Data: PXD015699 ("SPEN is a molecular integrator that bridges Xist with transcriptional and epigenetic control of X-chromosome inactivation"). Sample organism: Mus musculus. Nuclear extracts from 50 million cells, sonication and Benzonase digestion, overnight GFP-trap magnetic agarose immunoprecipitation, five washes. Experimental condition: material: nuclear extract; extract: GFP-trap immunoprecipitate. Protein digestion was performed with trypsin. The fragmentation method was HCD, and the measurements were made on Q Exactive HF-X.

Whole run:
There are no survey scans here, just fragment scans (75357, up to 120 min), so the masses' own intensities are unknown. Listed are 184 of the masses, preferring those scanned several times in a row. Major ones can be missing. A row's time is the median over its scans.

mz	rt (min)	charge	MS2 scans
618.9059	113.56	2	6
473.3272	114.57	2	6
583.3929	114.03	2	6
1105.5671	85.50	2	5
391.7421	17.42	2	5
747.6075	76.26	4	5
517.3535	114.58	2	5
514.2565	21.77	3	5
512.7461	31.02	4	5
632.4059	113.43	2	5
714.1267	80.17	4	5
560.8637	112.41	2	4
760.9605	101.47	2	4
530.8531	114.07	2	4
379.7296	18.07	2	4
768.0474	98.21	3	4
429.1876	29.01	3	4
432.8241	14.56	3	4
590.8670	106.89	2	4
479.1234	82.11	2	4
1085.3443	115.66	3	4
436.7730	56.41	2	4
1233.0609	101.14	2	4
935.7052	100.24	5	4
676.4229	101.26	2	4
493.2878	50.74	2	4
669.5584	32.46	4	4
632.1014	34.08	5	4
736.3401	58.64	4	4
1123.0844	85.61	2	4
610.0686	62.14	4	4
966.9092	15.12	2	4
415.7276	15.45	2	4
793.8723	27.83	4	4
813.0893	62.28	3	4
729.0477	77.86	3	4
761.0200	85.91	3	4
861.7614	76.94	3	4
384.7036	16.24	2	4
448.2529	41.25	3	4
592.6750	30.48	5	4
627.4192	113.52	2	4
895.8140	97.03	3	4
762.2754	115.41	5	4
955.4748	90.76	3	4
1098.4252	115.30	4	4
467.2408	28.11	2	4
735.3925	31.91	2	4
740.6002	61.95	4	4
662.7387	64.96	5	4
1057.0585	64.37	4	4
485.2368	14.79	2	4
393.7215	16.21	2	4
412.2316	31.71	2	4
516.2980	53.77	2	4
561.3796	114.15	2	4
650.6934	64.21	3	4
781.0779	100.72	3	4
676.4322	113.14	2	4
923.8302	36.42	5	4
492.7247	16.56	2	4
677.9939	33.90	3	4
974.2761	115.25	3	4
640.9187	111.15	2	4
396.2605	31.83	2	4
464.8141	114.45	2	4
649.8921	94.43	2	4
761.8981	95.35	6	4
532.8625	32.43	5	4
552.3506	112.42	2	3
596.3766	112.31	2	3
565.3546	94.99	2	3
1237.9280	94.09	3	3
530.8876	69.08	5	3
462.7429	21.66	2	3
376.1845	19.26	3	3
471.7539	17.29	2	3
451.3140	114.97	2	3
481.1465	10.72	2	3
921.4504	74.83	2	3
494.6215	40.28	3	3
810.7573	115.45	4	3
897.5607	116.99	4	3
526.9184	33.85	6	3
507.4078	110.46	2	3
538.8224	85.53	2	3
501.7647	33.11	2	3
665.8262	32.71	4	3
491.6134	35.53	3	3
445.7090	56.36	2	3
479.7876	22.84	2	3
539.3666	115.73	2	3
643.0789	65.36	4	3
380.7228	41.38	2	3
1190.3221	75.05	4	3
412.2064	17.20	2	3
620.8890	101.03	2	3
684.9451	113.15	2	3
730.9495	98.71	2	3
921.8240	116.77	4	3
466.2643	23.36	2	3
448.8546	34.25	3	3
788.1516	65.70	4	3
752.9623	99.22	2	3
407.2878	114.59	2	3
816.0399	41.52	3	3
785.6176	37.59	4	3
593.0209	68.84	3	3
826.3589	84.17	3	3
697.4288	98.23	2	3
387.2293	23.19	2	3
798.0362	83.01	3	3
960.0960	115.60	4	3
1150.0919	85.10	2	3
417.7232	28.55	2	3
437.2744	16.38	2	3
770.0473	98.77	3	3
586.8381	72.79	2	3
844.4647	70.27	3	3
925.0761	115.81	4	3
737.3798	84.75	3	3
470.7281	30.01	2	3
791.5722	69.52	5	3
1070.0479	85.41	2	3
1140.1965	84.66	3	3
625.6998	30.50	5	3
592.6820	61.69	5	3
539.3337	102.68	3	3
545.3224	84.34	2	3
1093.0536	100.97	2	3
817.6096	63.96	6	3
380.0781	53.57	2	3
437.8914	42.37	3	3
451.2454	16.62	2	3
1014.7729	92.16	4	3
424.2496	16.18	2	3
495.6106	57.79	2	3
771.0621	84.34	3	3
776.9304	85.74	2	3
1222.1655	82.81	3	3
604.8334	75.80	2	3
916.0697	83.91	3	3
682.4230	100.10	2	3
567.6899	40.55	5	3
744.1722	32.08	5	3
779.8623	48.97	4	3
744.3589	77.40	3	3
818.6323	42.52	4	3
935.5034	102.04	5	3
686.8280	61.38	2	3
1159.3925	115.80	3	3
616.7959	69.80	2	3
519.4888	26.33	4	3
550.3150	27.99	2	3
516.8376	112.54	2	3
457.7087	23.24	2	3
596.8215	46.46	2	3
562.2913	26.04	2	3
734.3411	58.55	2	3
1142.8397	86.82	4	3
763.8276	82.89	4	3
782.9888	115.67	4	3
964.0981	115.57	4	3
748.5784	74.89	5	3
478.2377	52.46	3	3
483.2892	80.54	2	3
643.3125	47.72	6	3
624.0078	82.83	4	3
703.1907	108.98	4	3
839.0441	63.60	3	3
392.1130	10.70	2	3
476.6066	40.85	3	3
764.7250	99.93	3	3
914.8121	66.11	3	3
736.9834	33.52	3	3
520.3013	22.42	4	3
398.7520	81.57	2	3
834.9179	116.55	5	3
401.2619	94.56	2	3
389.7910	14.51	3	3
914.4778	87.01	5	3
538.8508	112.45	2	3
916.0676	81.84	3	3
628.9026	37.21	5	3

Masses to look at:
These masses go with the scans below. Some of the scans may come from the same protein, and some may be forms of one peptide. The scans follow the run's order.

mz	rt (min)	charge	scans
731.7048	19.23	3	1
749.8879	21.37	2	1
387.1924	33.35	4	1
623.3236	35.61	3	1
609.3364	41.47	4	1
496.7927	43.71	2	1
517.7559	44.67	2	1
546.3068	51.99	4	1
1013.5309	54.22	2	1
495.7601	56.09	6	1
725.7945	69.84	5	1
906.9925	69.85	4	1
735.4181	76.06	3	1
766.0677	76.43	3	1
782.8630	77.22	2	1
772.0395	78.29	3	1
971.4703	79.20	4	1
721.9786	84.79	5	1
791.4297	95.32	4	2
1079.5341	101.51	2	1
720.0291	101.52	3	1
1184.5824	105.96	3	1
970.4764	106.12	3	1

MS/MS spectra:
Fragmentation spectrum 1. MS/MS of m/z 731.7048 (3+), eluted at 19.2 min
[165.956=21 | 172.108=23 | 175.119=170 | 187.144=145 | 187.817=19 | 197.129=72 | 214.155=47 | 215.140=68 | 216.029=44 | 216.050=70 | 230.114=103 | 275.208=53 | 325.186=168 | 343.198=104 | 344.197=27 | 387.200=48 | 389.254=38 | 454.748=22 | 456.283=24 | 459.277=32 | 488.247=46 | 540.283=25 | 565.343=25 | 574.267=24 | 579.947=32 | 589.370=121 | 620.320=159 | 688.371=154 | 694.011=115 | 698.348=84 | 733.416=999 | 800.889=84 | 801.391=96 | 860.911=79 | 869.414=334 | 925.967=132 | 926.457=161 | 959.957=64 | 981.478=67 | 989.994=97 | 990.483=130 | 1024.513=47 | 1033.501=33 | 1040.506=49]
Peptide matches:
1. ITQIHENDRGSTHDSLNKK [probable, 90%]
Annotated peaks: 869.414 = y15(2+), 325.186 = b3-18, 187.144 = a2, 925.967 = y16(2+), 589.370 = y5, 694.011 = y18(3+), 343.198 = b3, 989.994 = y17(2+), 801.391 = y14(2+) M+1, 800.889 = y14(2+), 860.911 = y15-17(2+), 197.129 = b2-18, 215.140 = b2, 981.478 = y17-17(2+), 959.957 = b17(2+), 275.208 = y2, 1040.506 = y18(2+), 389.254 = y3, 456.283 = b4

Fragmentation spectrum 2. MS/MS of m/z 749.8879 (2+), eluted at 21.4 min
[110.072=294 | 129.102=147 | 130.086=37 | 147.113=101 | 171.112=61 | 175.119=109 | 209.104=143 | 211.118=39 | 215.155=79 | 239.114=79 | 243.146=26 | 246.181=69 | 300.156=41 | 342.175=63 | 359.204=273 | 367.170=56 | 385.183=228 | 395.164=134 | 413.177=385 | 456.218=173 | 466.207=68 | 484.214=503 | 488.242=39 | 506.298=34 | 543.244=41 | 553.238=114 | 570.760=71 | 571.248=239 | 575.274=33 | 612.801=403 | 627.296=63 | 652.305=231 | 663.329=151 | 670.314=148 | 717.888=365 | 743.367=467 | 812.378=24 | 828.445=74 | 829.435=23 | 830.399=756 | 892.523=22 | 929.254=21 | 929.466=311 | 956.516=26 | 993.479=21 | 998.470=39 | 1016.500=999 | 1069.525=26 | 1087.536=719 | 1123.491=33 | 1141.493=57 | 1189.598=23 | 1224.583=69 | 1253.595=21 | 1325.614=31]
Peptide matches:
1. LGEENKGHQM(+15.99)LVK [probable, 90%]
Annotated peaks: 717.888 = precursor-64(2+), 110.072 = Imm-H, 129.102 = y1-18, 147.113 = y1, 828.445 = y7, 570.760 = b10(2+), 246.181 = y2, 627.296 = b11(2+), 171.112 = b2, 543.244 = b5, 300.156 = b3, 488.242 = b9-18(2+), 130.086 = y1-17, 506.298 = y4, 1123.491 = b10-17, 956.516 = y8, 1189.598 = b11-64, 1253.595 = b11, 993.479 = b9
Likely also present: SSTHASVSPASEPSR (2+), giving 175.119 = y1, 359.204 = y3, 413.177 = b4, 484.214 = b5, 571.248 = b6, 575.274 = y5, 670.314 = b7, 743.367 = y7, 830.399 = y8, 929.466 = y9, 1016.500 = y10, 1087.536 = y11

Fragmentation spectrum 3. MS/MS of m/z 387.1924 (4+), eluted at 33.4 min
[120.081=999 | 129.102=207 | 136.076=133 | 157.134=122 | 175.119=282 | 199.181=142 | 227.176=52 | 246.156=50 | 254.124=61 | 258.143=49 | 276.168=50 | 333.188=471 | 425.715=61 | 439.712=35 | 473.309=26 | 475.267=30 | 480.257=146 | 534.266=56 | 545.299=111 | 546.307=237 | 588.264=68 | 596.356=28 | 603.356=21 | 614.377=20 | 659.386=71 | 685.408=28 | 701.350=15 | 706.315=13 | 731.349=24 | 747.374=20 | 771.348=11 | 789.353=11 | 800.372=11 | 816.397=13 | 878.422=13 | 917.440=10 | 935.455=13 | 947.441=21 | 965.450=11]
Peptide matches:
1. MKARDEFSTFGTR [confident, 99%]
Annotated peaks: 120.081 = Imm-F, 333.188 = y3, 175.119 = y1, 480.257 = y4, 276.168 = y2, 439.712 = b7(2+), 731.349 = b6, 947.441 = b8-18, 878.422 = b7, 965.450 = b8

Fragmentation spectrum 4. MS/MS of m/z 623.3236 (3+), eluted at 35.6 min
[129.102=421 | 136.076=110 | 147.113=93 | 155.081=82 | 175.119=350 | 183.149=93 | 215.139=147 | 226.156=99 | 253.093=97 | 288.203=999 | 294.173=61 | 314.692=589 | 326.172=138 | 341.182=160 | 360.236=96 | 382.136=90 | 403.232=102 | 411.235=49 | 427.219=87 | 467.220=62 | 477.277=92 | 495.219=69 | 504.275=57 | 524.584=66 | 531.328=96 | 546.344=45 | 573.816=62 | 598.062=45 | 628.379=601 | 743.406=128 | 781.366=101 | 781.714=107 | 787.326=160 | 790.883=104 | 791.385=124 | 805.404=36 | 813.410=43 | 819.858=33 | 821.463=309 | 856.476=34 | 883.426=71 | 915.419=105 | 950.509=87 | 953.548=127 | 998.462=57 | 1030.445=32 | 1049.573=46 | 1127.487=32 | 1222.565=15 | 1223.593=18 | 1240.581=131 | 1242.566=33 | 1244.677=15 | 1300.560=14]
Peptide matches:
1. LEDHEYKPLDPKDIR [confident, 99%]
Annotated peaks: 288.203 = y2, 628.379 = y5, 314.692 = y5(2+), 175.119 = y1, 341.182 = int(DPK), 787.326 = b6, 215.139 = a2, 326.172 = int(PLD), 1240.581 = b10, 743.406 = y6, 953.548 = y8, 791.385 = b13(2+) M+1, 136.076 = Imm-Y, 915.419 = b7, 790.883 = b13(2+), 403.232 = y3, 226.156 = int(KP), 253.093 = int(DH), 531.328 = y4, 477.277 = y8(2+), 382.136 = int(EDH), 495.219 = b4, 504.275 = y12(3+), 813.410 = y13(2+), 1222.565 = b10-18

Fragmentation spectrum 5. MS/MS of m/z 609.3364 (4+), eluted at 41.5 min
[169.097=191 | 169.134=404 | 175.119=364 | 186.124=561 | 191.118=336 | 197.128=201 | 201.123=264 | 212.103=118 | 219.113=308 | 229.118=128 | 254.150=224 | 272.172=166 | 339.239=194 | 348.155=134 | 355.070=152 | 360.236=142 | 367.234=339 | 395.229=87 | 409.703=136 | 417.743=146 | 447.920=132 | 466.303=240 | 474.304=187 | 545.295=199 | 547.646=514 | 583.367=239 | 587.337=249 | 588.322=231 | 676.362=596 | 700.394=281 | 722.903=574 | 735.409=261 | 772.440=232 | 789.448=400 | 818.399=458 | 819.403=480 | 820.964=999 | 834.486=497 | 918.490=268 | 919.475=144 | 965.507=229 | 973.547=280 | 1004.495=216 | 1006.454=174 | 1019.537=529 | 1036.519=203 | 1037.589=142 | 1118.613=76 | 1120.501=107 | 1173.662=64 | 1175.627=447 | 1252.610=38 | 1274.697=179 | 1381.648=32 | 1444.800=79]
Peptide matches:
1. IRPLEGPAMAGPASITTDGAKKPR [probable, 90%]
Annotated peaks: 1019.537 = b10-17, 834.486 = b8, 175.119 = y1, 973.547 = y9, 735.409 = y15(2+), 587.337 = y11(2+), 272.172 = y2, 417.743 = b8(2+), 447.920 = y13(3+), 1173.662 = y11
Likely also present: GKPVGLVGVTELSDAQKK (3+), giving 186.124 = b2, 474.304 = y4, 676.362 = y6, 789.448 = y7, 918.490 = y8, 1118.613 = y10, 1175.627 = y11, 1274.697 = y12, 1444.800 = y14

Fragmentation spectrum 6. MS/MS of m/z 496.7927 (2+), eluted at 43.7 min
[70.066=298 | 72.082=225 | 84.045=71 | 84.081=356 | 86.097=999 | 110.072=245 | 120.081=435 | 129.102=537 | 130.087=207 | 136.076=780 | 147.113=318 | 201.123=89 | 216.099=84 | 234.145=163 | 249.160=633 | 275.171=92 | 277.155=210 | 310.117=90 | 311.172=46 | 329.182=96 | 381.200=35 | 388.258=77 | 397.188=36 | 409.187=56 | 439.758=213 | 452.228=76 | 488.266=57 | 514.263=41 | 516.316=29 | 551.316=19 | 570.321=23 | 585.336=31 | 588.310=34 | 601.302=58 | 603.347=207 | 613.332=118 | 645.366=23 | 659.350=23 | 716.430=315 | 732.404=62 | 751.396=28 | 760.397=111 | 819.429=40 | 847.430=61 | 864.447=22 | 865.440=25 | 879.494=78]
Peptide matches:
1. LYISQLQK [confident, 99%]
Annotated peaks: 86.097 = Imm-L/I, 136.076 = Imm-Y, 249.160 = a2, 129.102 = y1-18, 84.081 = Imm-K-17, 147.113 = y1, 716.430 = y6, 277.155 = b2, 130.087 = y1-17, 603.347 = y5, 329.182 = int(ISQ), 275.171 = y2, 201.123 = int(IS), 216.099 = int(SQ), 879.494 = y7, 388.258 = y3, 84.045 = Imm-Q-17, 311.172 = int(ISQ-18), 585.336 = y5-18, 516.316 = y4

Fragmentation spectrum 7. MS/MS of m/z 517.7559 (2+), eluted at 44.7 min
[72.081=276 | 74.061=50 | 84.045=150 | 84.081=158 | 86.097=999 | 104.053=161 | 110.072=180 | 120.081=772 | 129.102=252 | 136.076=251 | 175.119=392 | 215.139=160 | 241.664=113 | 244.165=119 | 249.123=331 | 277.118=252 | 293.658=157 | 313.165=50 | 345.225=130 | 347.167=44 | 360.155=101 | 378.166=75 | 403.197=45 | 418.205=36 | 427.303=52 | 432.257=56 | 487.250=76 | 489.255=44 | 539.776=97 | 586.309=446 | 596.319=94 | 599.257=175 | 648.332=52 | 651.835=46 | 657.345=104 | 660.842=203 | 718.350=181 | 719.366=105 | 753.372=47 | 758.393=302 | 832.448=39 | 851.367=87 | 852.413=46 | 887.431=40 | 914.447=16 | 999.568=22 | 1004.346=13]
Peptide matches:
1. FETAPGAWR [confident, 99%]
Annotated peaks: 120.081 = Imm-F, 586.309 = y5, 175.119 = y1, 249.123 = a2, 758.393 = y7, 277.118 = b2, 293.658 = y5(2+), 84.045 = Imm-E-18, 657.345 = y6, 360.155 = b3-18, 378.166 = b3, 74.061 = Imm-T, 489.255 = y4, 887.431 = y8

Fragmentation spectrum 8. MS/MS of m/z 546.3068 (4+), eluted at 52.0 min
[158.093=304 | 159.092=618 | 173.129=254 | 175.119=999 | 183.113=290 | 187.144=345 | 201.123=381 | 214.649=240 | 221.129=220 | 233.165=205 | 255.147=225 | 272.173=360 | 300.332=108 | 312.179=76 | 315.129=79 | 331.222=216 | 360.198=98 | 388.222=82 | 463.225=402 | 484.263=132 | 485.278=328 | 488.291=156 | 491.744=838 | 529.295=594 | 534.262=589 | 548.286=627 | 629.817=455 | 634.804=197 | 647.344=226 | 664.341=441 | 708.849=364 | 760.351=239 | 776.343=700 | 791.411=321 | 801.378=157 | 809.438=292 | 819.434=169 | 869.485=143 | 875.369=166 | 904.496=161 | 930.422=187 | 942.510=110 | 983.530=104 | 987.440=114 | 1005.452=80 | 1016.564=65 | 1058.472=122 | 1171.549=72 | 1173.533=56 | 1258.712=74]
Peptide matches: no peptide assigned

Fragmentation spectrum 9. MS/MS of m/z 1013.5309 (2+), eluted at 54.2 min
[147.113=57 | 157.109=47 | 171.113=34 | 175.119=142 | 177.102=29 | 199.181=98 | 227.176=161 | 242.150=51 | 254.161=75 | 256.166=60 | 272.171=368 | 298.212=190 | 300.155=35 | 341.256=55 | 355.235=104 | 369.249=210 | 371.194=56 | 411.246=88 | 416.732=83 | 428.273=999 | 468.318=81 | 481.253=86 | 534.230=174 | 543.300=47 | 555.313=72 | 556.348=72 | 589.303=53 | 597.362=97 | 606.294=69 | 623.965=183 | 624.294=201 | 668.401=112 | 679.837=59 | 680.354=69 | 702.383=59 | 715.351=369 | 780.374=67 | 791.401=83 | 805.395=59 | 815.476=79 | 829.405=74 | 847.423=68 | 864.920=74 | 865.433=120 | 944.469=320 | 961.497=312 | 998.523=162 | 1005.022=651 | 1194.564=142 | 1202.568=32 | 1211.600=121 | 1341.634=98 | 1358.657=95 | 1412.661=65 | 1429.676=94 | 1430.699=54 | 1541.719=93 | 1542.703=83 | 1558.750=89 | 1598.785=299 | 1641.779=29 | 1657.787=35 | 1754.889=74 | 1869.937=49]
Peptide matches:
1. LLAAVEAFYSPPSHDRPR [confident, 99%]
Annotated peaks: 428.273 = y3, 1005.022 = precursor-17(2+), 715.351 = y12(2+), 272.171 = y2, 944.469 = y8-17, 961.497 = y8, 1598.785 = b15, 369.249 = b4, 298.212 = b3, 534.230 = int(PPSHD), 227.176 = b2, 175.119 = y1, 1194.564 = y10-17, 1211.600 = y10, 668.401 = b7, 355.235 = int(LAAV), 199.181 = a2, 1341.634 = y11-17, 597.362 = b6, 1358.657 = y11, 1541.719 = y13-17, 1558.750 = y13, 411.246 = y3-17, 468.318 = b5, 815.476 = b8, 254.161 = y2-18, 829.405 = y14(2+), 864.920 = y15(2+), 1754.889 = b16, 680.354 = y5, 606.294 = y10(2+), 847.423 = y7-17, 1412.661 = y12-17, 256.166 = int(LAA), 679.837 = y11(2+), 371.194 = int(AAVE), 341.256 = a4, 242.150 = int(AAV), 543.300 = y4, 157.109 = y1-18, 1657.787 = y14, 300.155 = int(AVE), 171.113 = int(AV)

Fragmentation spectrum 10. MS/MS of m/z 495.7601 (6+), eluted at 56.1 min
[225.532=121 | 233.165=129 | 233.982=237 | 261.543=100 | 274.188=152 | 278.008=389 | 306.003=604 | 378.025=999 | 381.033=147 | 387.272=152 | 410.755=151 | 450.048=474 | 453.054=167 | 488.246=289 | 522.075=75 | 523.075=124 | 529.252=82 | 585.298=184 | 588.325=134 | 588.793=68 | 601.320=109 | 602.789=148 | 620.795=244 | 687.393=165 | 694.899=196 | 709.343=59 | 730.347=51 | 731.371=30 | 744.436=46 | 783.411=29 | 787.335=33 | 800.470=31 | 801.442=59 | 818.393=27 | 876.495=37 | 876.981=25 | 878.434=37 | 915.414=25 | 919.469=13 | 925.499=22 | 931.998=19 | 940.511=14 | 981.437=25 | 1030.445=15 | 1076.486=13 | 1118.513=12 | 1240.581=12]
Peptide matches:
1. LEDHEYKPLDPKDIRLPPPMPPSER [possible, 60%]
Annotated peaks: 488.246 = y4, 620.795 = b10(2+), 585.298 = y5, 915.414 = b7, 1240.581 = b10

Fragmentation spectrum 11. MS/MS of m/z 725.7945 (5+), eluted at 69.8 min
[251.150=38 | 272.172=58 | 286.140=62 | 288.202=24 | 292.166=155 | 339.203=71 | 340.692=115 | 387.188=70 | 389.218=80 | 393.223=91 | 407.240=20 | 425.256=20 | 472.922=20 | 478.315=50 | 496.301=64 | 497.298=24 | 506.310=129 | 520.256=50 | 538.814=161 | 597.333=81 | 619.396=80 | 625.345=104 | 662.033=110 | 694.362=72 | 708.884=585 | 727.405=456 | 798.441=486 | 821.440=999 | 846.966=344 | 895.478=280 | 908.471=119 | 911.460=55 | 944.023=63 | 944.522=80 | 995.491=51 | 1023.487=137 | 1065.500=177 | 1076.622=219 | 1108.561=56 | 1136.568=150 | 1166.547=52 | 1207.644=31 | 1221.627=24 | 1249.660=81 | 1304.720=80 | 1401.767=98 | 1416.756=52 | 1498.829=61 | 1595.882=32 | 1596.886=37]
Peptide matches:
1. VGVHLLEPATRDGAPQPPPPPPPPMPLQLEAHLR [confident, 99%]
Annotated peaks: 821.440 = b16(2+), 708.884 = b14(2+), 798.441 = y14(2+), 846.966 = y15(2+), 895.478 = y16(2+), 1076.622 = y9, 538.814 = y9(2+), 292.166 = int(PPP), 506.310 = b5, 662.033 = y18(3+), 625.345 = y5, 1401.767 = y12, 393.223 = b4, 597.333 = y16(3+), 944.522 = y17(2+) M+1, 619.396 = b6, 389.218 = int(PPPP), 1304.720 = y11, 339.203 = int(PLQ), 496.301 = y4, 944.023 = y17(2+), 1498.829 = y13, 1416.756 = b14, 478.315 = a5, 520.256 = int(PPPPM), 251.150 = int(HL), 1596.886 = y14 M+1, 1595.882 = y14, 1207.644 = y10, 288.202 = y2, 425.256 = y3, 407.240 = int(GVHL), 472.922 = b14(3+)

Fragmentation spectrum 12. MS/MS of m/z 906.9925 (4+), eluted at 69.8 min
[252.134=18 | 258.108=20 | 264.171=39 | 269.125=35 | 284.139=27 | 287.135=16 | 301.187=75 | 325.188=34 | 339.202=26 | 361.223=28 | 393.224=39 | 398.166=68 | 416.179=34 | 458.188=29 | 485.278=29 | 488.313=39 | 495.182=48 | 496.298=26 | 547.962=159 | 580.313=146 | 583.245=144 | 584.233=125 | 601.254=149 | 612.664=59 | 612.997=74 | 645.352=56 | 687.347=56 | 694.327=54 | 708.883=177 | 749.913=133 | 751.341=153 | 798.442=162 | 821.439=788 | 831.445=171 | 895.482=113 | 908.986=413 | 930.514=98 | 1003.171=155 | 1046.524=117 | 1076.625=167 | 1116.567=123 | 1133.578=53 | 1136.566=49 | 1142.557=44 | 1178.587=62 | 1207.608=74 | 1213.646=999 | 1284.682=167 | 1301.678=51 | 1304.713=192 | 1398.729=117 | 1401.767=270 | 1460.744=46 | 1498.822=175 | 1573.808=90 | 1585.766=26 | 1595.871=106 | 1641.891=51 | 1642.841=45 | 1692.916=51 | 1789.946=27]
Same neutral mass as scan 11, in a different charge state and at about the same time. The peaks in common include that scan's b16(2+), y4, y9, y11, y12, y13, y14 and y14(2+).
Peptide matches:
1. VGVHLLEPATRDGAPQPPPPPPPPMPLQLEAHLR [probable, 90%]
Annotated peaks: 821.439 = b16(2+), 1401.767 = y12, 1304.713 = y11, 708.883 = b14(2+), 1498.822 = y13, 1076.625 = y9, 798.442 = y14(2+), 547.962 = b16(3+), 580.313 = b17(3+), 749.913 = y13(2+), 1595.871 = y14, 612.997 = b18(3+) M+1, 612.664 = b18(3+), 1692.916 = y15, 393.224 = b4, 496.298 = y4, 339.202 = int(PLQ)

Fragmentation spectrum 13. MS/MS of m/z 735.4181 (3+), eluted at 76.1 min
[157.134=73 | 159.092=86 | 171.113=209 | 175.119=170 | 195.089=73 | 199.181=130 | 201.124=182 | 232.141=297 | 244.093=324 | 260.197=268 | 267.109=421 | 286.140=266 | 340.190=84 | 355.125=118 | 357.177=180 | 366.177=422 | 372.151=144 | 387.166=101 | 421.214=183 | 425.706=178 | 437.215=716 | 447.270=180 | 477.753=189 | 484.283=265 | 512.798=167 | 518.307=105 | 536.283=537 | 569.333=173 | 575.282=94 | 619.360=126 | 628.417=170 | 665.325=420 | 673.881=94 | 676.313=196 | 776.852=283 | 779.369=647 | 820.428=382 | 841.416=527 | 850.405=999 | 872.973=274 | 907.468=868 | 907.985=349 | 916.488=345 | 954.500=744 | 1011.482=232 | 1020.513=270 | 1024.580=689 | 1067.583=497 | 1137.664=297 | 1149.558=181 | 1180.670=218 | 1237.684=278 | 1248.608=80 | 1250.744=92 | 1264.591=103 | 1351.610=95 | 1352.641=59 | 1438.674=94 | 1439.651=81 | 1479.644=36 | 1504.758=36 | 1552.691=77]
Peptide matches:
1. LARDEQGALLLGHELQSLLK [probable, 90%]
Annotated peaks: 954.500 = b9, 437.215 = int(LGHE), 1024.580 = y9, 841.416 = b8, 1067.583 = b10, 267.109 = int(HE), 907.985 = b17-17(2+), 916.488 = b17(2+), 1137.664 = y10, 1237.684 = b12, 872.973 = b16(2+), 260.197 = y2, 484.283 = y8(2+), 1180.670 = b11, 171.113 = int(LG), 477.753 = b9(2+), 421.214 = b8(2+), 201.124 = int(SL), 569.333 = y10(2+), 512.798 = y9(2+), 1250.744 = y11, 157.134 = a2, 195.089 = int(GH)

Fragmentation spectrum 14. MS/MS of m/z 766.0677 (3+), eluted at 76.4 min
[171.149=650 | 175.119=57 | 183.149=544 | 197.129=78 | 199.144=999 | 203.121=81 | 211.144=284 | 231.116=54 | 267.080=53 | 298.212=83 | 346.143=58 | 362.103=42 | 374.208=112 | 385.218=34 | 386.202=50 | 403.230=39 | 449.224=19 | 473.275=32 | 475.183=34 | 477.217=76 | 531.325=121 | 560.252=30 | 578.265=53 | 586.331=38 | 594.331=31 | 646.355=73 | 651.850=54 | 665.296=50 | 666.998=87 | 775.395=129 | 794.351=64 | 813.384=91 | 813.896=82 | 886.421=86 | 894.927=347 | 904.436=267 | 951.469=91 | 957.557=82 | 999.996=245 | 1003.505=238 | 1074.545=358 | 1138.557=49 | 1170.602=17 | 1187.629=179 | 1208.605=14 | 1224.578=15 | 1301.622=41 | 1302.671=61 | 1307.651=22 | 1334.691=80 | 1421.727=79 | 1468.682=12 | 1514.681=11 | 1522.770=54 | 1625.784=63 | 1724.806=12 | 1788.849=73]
Peptide matches:
1. VVVPIYCTSFLAVEEDKQQK [confident, 99%]
Annotated peaks: 199.144 = b2, 171.149 = a2, 183.149 = int(PI-28), 1074.545 = y9, 894.927 = y15(2+), 211.144 = int(PI), 904.436 = y7, 999.996 = y17(2+), 1003.505 = y8, 1187.629 = y10, 775.395 = y6, 531.325 = y4, 374.208 = int(PIY), 951.469 = y16(2+), 666.998 = y17(3+), 886.421 = y7-18, 298.212 = b3, 1334.691 = y11, 1421.727 = y12, 197.129 = int(VP), 477.217 = int(PIYC), 646.355 = y5, 1788.849 = y15, 1625.784 = y14, 1522.770 = y13, 578.265 = int(PIYCT), 267.080 = int(YC), 665.296 = int(PIYCTS), 386.202 = y3-17, 403.230 = y3, 385.218 = y3-18, 473.275 = int(VPIY), 1170.602 = y10-17

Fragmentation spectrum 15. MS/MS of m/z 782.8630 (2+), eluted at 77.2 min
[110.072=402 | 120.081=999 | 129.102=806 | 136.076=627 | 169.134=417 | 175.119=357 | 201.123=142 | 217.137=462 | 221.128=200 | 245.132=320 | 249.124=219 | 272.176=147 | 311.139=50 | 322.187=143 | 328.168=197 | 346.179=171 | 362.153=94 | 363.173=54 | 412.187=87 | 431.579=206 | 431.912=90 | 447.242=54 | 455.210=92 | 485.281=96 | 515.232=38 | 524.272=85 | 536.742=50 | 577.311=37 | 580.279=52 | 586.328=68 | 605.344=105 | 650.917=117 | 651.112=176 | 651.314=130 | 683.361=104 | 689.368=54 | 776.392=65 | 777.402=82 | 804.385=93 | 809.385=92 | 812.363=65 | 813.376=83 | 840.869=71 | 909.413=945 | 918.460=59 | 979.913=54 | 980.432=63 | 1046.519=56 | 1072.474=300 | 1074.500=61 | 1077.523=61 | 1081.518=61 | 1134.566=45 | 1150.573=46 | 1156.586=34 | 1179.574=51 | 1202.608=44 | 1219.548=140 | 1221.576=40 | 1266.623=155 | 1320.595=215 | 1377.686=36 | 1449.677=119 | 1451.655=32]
Peptide matches:
1. IMTFYPTMEEFR [confident, 99%]
Annotated peaks: 120.081 = Imm-F, 909.413 = y7, 136.076 = Imm-Y, 217.137 = a2, 175.119 = y1, 245.132 = b2, 1072.474 = y8, 249.124 = int(TF), 1320.595 = y10, 221.128 = int(TF-28), 328.168 = b3-18, 346.179 = b3, 322.187 = y2, 1219.548 = y9, 455.210 = y7(2+), 412.187 = int(TFY), 812.363 = y6, 580.279 = y4, 311.139 = int(FY), 536.742 = y8(2+)

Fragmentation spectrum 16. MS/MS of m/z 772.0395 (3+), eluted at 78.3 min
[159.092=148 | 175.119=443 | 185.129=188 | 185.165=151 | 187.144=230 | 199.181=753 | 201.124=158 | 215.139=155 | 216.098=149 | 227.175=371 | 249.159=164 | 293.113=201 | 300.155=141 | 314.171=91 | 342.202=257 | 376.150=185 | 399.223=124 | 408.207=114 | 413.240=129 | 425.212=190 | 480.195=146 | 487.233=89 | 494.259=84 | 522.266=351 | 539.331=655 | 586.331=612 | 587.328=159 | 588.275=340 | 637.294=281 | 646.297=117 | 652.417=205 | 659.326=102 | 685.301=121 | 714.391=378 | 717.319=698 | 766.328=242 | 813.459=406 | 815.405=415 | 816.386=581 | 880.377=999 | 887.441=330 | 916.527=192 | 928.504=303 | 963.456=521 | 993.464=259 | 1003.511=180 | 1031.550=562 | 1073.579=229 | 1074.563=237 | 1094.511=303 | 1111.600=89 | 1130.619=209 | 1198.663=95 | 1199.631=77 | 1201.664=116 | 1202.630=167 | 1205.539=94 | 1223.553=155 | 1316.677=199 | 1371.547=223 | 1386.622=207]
Peptide matches:
1. IISQMNQIYETINEDGNGFK [confident, 99%]
Annotated peaks: 880.377 = y8, 199.181 = a2, 815.405 = b7, 227.175 = b2, 522.266 = y5, 1094.511 = y10, 637.294 = y6, 993.464 = y9, 1386.622 = y12, 1223.553 = y11, 685.301 = y12-17(2+), 1205.539 = y11-18, 487.233 = int(MNQI)

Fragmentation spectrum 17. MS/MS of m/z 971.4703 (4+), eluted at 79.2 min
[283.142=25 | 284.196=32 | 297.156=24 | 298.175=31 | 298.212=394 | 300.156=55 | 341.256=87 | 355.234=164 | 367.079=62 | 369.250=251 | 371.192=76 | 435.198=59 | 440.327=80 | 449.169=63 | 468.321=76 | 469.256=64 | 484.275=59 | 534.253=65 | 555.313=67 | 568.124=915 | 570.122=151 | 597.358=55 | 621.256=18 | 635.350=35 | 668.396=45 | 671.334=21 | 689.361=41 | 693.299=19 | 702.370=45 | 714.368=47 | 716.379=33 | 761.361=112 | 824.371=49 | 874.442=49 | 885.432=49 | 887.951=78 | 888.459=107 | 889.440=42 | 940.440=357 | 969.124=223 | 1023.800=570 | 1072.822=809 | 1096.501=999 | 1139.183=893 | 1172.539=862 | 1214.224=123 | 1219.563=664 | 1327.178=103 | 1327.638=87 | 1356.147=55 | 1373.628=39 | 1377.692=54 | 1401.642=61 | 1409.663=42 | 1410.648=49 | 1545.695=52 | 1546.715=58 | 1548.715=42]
Compared with scan 9, this peptide measures about 1856.80 Da heavier. Recurring here: that scan's b3, b4, b5, b6 and b7.
Peptide matches:
1. LLAAVEAFYSPPSHDRPRNSEGWEQNGLYEFFR [probable, 90%]
Annotated peaks: 1139.183 = y28(3+), 1219.563 = y31(3+), 298.212 = b3, 369.250 = b4, 969.124 = y24(3+), 355.234 = int(LAAV), 761.361 = y5, 341.256 = a4, 371.192 = int(AAVE), 468.321 = b5, 469.256 = y3, 300.156 = int(AVE), 597.358 = b6, 1545.695 = y12, 874.442 = y6, 668.396 = b7, 1409.663 = y23(2+)

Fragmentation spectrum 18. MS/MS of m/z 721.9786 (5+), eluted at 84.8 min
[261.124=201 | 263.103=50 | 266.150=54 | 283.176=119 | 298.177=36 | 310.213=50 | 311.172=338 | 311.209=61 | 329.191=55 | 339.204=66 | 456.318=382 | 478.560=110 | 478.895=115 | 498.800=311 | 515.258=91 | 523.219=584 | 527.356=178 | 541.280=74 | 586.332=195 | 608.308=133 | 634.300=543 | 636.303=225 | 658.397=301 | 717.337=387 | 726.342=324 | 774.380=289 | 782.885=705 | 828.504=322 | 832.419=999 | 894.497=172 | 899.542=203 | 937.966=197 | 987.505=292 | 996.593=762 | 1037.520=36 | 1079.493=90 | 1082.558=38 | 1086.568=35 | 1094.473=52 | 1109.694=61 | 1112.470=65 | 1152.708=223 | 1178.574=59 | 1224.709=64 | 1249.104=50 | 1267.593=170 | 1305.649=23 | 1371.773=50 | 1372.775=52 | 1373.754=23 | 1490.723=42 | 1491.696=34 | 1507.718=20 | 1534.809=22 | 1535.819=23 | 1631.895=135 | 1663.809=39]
Peptide matches:
1. RQGPPHINHDDPSLVPNVPYFDLPAGLMAPLVK with an M+1 precursor [possible, 50%]
2. RQGPPHINHDDPSLVPN(+0.98)VPYFDLPAGLMAPLVK [unlikely, 15%]
Annotated peaks (first sequence): 832.419 = b15(2+), 996.593 = y10, 782.885 = b14(2+), 523.219 = int(PYFD), 634.300 = b11(2+), 717.337 = b13-18(2+), 456.318 = y4, 311.172 = int(VPN), 726.342 = b13(2+), 828.504 = y8, 498.800 = y10(2+), 658.397 = y6, 987.505 = b18(2+), 774.380 = b14-17(2+), 636.303 = int(PYFDL), 899.542 = y9, 261.124 = int(PY), 937.966 = b17(2+), 527.356 = y5, 1267.593 = b11, 1631.895 = y15, 541.280 = int(PAGLMA), 339.204 = int(LPAG), 1224.709 = y12, 1372.775 = y13 M+1, 263.103 = int(FD), 310.213 = int(LVP), 1371.773 = y13, 298.177 = int(PSL)

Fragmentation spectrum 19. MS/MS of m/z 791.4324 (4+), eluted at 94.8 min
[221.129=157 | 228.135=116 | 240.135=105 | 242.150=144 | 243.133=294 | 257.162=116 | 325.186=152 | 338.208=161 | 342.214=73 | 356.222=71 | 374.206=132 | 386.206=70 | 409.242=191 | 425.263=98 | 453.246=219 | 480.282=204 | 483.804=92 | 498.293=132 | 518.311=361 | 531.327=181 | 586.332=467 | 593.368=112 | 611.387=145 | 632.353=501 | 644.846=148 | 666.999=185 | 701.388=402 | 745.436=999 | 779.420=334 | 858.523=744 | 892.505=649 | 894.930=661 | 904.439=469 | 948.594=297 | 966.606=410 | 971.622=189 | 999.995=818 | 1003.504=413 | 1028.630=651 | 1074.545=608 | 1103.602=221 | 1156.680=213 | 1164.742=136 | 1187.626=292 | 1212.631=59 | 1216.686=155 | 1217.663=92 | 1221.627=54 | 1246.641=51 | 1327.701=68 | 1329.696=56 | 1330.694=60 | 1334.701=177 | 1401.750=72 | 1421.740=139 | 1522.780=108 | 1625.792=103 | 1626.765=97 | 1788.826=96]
Against scan 14, the neutral mass is about 866.52 Da heavier. Recurring here: that scan's y11, y12, y13, y14, y15, y15(2+), y17(2+) and y17(3+). Moved by the same mass: scan 14's b3 to 1164.742 (b11 here).
Peptide matches:
1. ELLAALQKVVVPIYCTSFLAVEEDKQQK [confident, 99%]
Annotated peaks: 999.995 = y17(2+), 894.930 = y15(2+), 1074.545 = y9, 904.439 = y7, 1003.504 = y8, 966.606 = b9, 948.594 = b9-18, 243.133 = b2, 1187.626 = y10, 480.282 = b5-18, 409.242 = b4-18, 666.999 = y17(3+), 531.327 = y4, 1334.701 = y11, 338.208 = b3-18, 611.387 = b6, 242.150 = int(LQ), 1421.740 = y12, 1164.742 = b11, 374.206 = int(PIY), 498.293 = b5, 257.162 = y2-18, 593.368 = b6-18, 1522.780 = y13, 1625.792 = y14, 425.263 = b8-18(2+), 1788.826 = y15, 483.804 = b9(2+), 356.222 = b3, 386.206 = y3-17, 1212.631 = y21(2+)
Likely also present: IWHTQLLPGGLQGLILNPVFR (3+), giving 518.311 = y4, 632.353 = y5, 745.436 = y6, 779.420 = b6, 858.523 = y7, 892.505 = b7, 1028.630 = y9, 1103.602 = b10, 1156.680 = y10, 1216.686 = b11

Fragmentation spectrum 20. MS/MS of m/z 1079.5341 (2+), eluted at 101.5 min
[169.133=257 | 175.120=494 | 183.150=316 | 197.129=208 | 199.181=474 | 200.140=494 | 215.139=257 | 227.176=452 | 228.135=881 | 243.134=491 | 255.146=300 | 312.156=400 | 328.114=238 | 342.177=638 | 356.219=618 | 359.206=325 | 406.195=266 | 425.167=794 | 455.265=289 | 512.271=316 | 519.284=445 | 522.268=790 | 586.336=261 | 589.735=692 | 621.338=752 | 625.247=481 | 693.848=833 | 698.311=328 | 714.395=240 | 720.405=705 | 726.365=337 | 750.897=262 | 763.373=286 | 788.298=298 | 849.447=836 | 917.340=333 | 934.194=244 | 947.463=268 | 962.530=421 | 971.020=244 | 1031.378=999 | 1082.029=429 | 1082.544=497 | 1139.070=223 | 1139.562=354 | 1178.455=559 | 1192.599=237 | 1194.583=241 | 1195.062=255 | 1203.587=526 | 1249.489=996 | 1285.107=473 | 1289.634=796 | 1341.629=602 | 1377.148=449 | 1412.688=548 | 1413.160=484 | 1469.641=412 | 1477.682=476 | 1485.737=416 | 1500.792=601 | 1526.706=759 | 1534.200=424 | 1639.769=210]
Peptide matches:
1. IIEYIGEEEATLVDFVCSK [probable, 90%]
Annotated peaks: 1526.706 = y14, 356.219 = b3, 1082.544 = y10, 199.181 = a2, 227.176 = b2, 519.284 = b4, 698.311 = y6, 947.463 = b8, 1194.583 = y11-17, 1639.769 = y15

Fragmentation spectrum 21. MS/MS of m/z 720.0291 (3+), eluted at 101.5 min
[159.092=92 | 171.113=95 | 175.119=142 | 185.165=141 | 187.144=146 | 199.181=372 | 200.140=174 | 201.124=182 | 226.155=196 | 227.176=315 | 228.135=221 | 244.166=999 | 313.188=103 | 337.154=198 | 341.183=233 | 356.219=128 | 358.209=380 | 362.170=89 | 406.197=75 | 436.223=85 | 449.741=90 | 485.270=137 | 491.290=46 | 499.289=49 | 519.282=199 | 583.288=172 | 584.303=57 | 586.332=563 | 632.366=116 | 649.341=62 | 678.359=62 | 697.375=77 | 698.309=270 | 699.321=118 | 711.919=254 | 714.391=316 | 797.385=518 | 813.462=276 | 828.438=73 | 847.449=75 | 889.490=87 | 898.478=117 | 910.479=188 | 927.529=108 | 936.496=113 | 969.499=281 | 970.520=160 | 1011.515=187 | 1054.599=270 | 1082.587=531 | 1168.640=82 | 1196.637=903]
Same neutral mass as scan 20, at another charge and at about the same time. Shared peaks include that scan's b2, b3, b4 and y6.
Peptide matches:
1. IIEYIGEEEATLVDFVCSK [confident, 99%]
Annotated peaks: 797.385 = y7, 199.181 = a2, 227.176 = b2, 698.309 = y6, 519.282 = b4, 337.154 = y3, 910.479 = y8, 1011.515 = y9, 583.288 = y5, 356.219 = b3, 632.366 = b5, 362.170 = int(VDF), 436.223 = y4, 406.197 = int(IEY), 491.290 = a4

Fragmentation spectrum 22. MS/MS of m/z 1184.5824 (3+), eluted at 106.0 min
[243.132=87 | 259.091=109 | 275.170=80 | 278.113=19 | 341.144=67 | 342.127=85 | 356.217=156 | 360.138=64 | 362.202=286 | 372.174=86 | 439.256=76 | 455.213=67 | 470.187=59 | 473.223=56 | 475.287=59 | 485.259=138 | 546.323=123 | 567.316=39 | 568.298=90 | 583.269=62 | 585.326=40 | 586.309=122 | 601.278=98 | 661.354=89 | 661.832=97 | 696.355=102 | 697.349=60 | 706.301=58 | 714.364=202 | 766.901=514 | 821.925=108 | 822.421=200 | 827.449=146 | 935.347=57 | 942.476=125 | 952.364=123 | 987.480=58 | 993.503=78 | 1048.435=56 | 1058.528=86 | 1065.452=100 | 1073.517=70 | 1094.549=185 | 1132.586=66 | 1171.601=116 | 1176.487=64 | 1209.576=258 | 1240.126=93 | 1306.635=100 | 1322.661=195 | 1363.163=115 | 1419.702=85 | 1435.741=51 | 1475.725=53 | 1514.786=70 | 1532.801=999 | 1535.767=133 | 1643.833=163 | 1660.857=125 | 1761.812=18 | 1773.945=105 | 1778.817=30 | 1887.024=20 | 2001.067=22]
Peptide matches:
1. LLEETQLDMSEFDNLLQPIIDTCTKDAISAGK [confident, 99%]
Annotated peaks: 1532.801 = y15, 766.901 = y15(2+), 362.202 = y4, 1209.576 = y12, 714.364 = b6, 822.421 = y16-17(2+), 1322.661 = y13, 1094.549 = y11, 1643.833 = y16-17, 356.217 = b3, 827.449 = b7, 485.259 = b4, 1660.857 = y16, 942.476 = b8, 546.323 = y6, 586.309 = b5, 1363.163 = y25(2+), 259.091 = int(EE), 821.925 = y16-18(2+), 1773.945 = y17, 696.355 = b6-18, 661.832 = y13(2+), 1240.126 = y23(2+), 568.298 = b5-18, 661.354 = y7, 243.132 = int(LE), 372.174 = int(LEE), 342.127 = int(EET-18), 1419.702 = y26(2+), 275.170 = y3, 993.503 = y10, 439.256 = int(PIID), 1073.517 = b9, 1514.786 = y15-18, 360.138 = int(EET), 475.287 = y5, 473.223 = int(LEET), 1435.741 = y14, 1778.817 = b15, 2001.067 = y19, 1887.024 = y18

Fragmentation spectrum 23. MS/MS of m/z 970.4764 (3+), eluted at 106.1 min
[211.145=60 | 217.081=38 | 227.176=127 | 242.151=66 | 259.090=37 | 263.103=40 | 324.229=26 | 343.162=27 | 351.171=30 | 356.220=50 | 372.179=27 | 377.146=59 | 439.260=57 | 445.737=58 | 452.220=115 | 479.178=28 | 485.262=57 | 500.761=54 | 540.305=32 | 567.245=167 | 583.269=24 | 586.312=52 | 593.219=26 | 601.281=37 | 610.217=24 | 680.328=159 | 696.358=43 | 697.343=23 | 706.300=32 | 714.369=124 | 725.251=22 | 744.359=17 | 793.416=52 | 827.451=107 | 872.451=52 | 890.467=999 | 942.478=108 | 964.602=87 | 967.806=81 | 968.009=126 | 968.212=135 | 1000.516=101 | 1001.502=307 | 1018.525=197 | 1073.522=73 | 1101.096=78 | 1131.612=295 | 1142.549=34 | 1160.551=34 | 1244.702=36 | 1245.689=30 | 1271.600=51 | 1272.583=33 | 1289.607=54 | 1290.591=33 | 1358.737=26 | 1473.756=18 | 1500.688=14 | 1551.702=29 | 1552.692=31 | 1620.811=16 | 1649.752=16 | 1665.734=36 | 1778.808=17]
Relative to scan 22, the neutral mass is about 642.32 Da lighter. Recurring here: that scan's b3, b4, b5, b6, b7, b8, b9 and b15. Moved by the same mass: scan 22's y11 to 452.220 (y4 here), y12 to 567.245 (y5 here), y13 to 680.328 (y6 here), y14 to 793.416 (y7 here), y15 to 890.467 (y8 here).
Peptide matches:
1. LLEETQLDMSEFDNLLQPIIDTCTK [confident, 99%]
Annotated peaks: 890.467 = y8, 1001.502 = y9-17, 1131.612 = y10, 1018.525 = y9, 567.245 = y5, 680.328 = y6, 227.176 = b2, 714.369 = b6, 452.220 = y4, 942.478 = b8, 827.451 = b7, 1000.516 = y9-18, 1073.522 = b9, 242.151 = int(QL), 211.145 = int(PI), 377.146 = int(FDN), 445.737 = y8(2+), 439.260 = int(PIID), 485.262 = b4, 1289.607 = b11, 500.761 = y9-18(2+), 872.451 = y8-18, 586.312 = b5, 793.416 = y7, 356.220 = b3, 696.358 = b6-18, 263.103 = int(FD), 217.081 = int(SE), 1665.734 = b14, 1244.702 = y11, 1160.551 = b10, 1142.549 = b10-18, 1272.583 = b11-17, 540.305 = int(PIIDT), 1552.692 = b13 M+1, 351.171 = y3, 1551.702 = b13, 479.178 = int(SEFD), 343.162 = int(DNL), 372.179 = int(LEE), 1358.737 = y12, 324.229 = int(PII), 697.343 = b6-17, 1473.756 = y13, 1778.808 = b15

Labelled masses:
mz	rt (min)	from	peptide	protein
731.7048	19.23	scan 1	ITQIHENDRGSTHDSLNKK	Sgo2a
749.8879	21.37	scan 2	LGEENKGHQM(+15.99)LVK	Cherp
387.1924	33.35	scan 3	MKARDEFSTFGTR	Cherp
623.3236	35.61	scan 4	LEDHEYKPLDPKDIR	Cherp
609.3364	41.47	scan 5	IRPLEGPAMAGPASITTDGAKKPR	Prr12
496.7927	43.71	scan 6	LYISQLQK	Brms1l
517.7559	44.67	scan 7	FETAPGAWR	Ubap2l
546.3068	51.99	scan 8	unknown	-
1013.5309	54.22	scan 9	LLAAVEAFYSPPSHDRPR	Cherp
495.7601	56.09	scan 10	LEDHEYKPLDPKDIRLPPPMPPSER (uncertain)	Cherp, if the peptide is right
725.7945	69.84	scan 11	VGVHLLEPATRDGAPQPPPPPPPPMPLQLEAHLR	Prr12
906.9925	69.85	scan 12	VGVHLLEPATRDGAPQPPPPPPPPMPLQLEAHLR	Prr12
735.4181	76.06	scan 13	LARDEQGALLLGHELQSLLK	Hmgxb4
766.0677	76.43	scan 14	VVVPIYCTSFLAVEEDKQQK	Cherp
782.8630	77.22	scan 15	IMTFYPTMEEFR	Kdm4a
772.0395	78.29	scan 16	IISQMNQIYETINEDGNGFK	Sgo2a
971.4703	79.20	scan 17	LLAAVEAFYSPPSHDRPRNSEGWEQNGLYEFFR	Cherp
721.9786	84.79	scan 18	RQGPPHINHDDPSLVPNVPYFDLPAGLMAPLVK with an M+1 precursor (uncertain)	Cherp, if the peptide is right
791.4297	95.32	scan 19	ELLAALQKVVVPIYCTSFLAVEEDKQQK	Cherp
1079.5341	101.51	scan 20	IIEYIGEEEATLVDFVCSK	Rbm25
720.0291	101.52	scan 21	IIEYIGEEEATLVDFVCSK	Rbm25
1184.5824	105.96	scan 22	LLEETQLDMSEFDNLLQPIIDTCTKDAISAGK	Cherp
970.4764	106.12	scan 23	LLEETQLDMSEFDNLLQPIIDTCTK	Cherp

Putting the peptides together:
- Scans 1 and 16: 2 peptides of Shugoshin 2A (Sgo2a, Q7TSY8). These scans cover residues 799-817 and 827-846 of its 1164 residues.
- Scans 2, 3, 4, 9, 14, 17, 19, 22 and 23: 9 peptides of Calcium homeostasis endoplasmic reticulum protein (Cherp, Q8CGZ0). These scans cover residues 146-177, 232-259, 670-684, 695-727, 848-860 and 918-930 of its 936 residues. Scans 10 and 18 may belong here too.
- Scans 5, 11 and 12: 2 peptides of Proline-rich protein 12 (Prr12, E9PYL2). These scans cover residues 816-849 and 1169-1192 of its 2035 residues.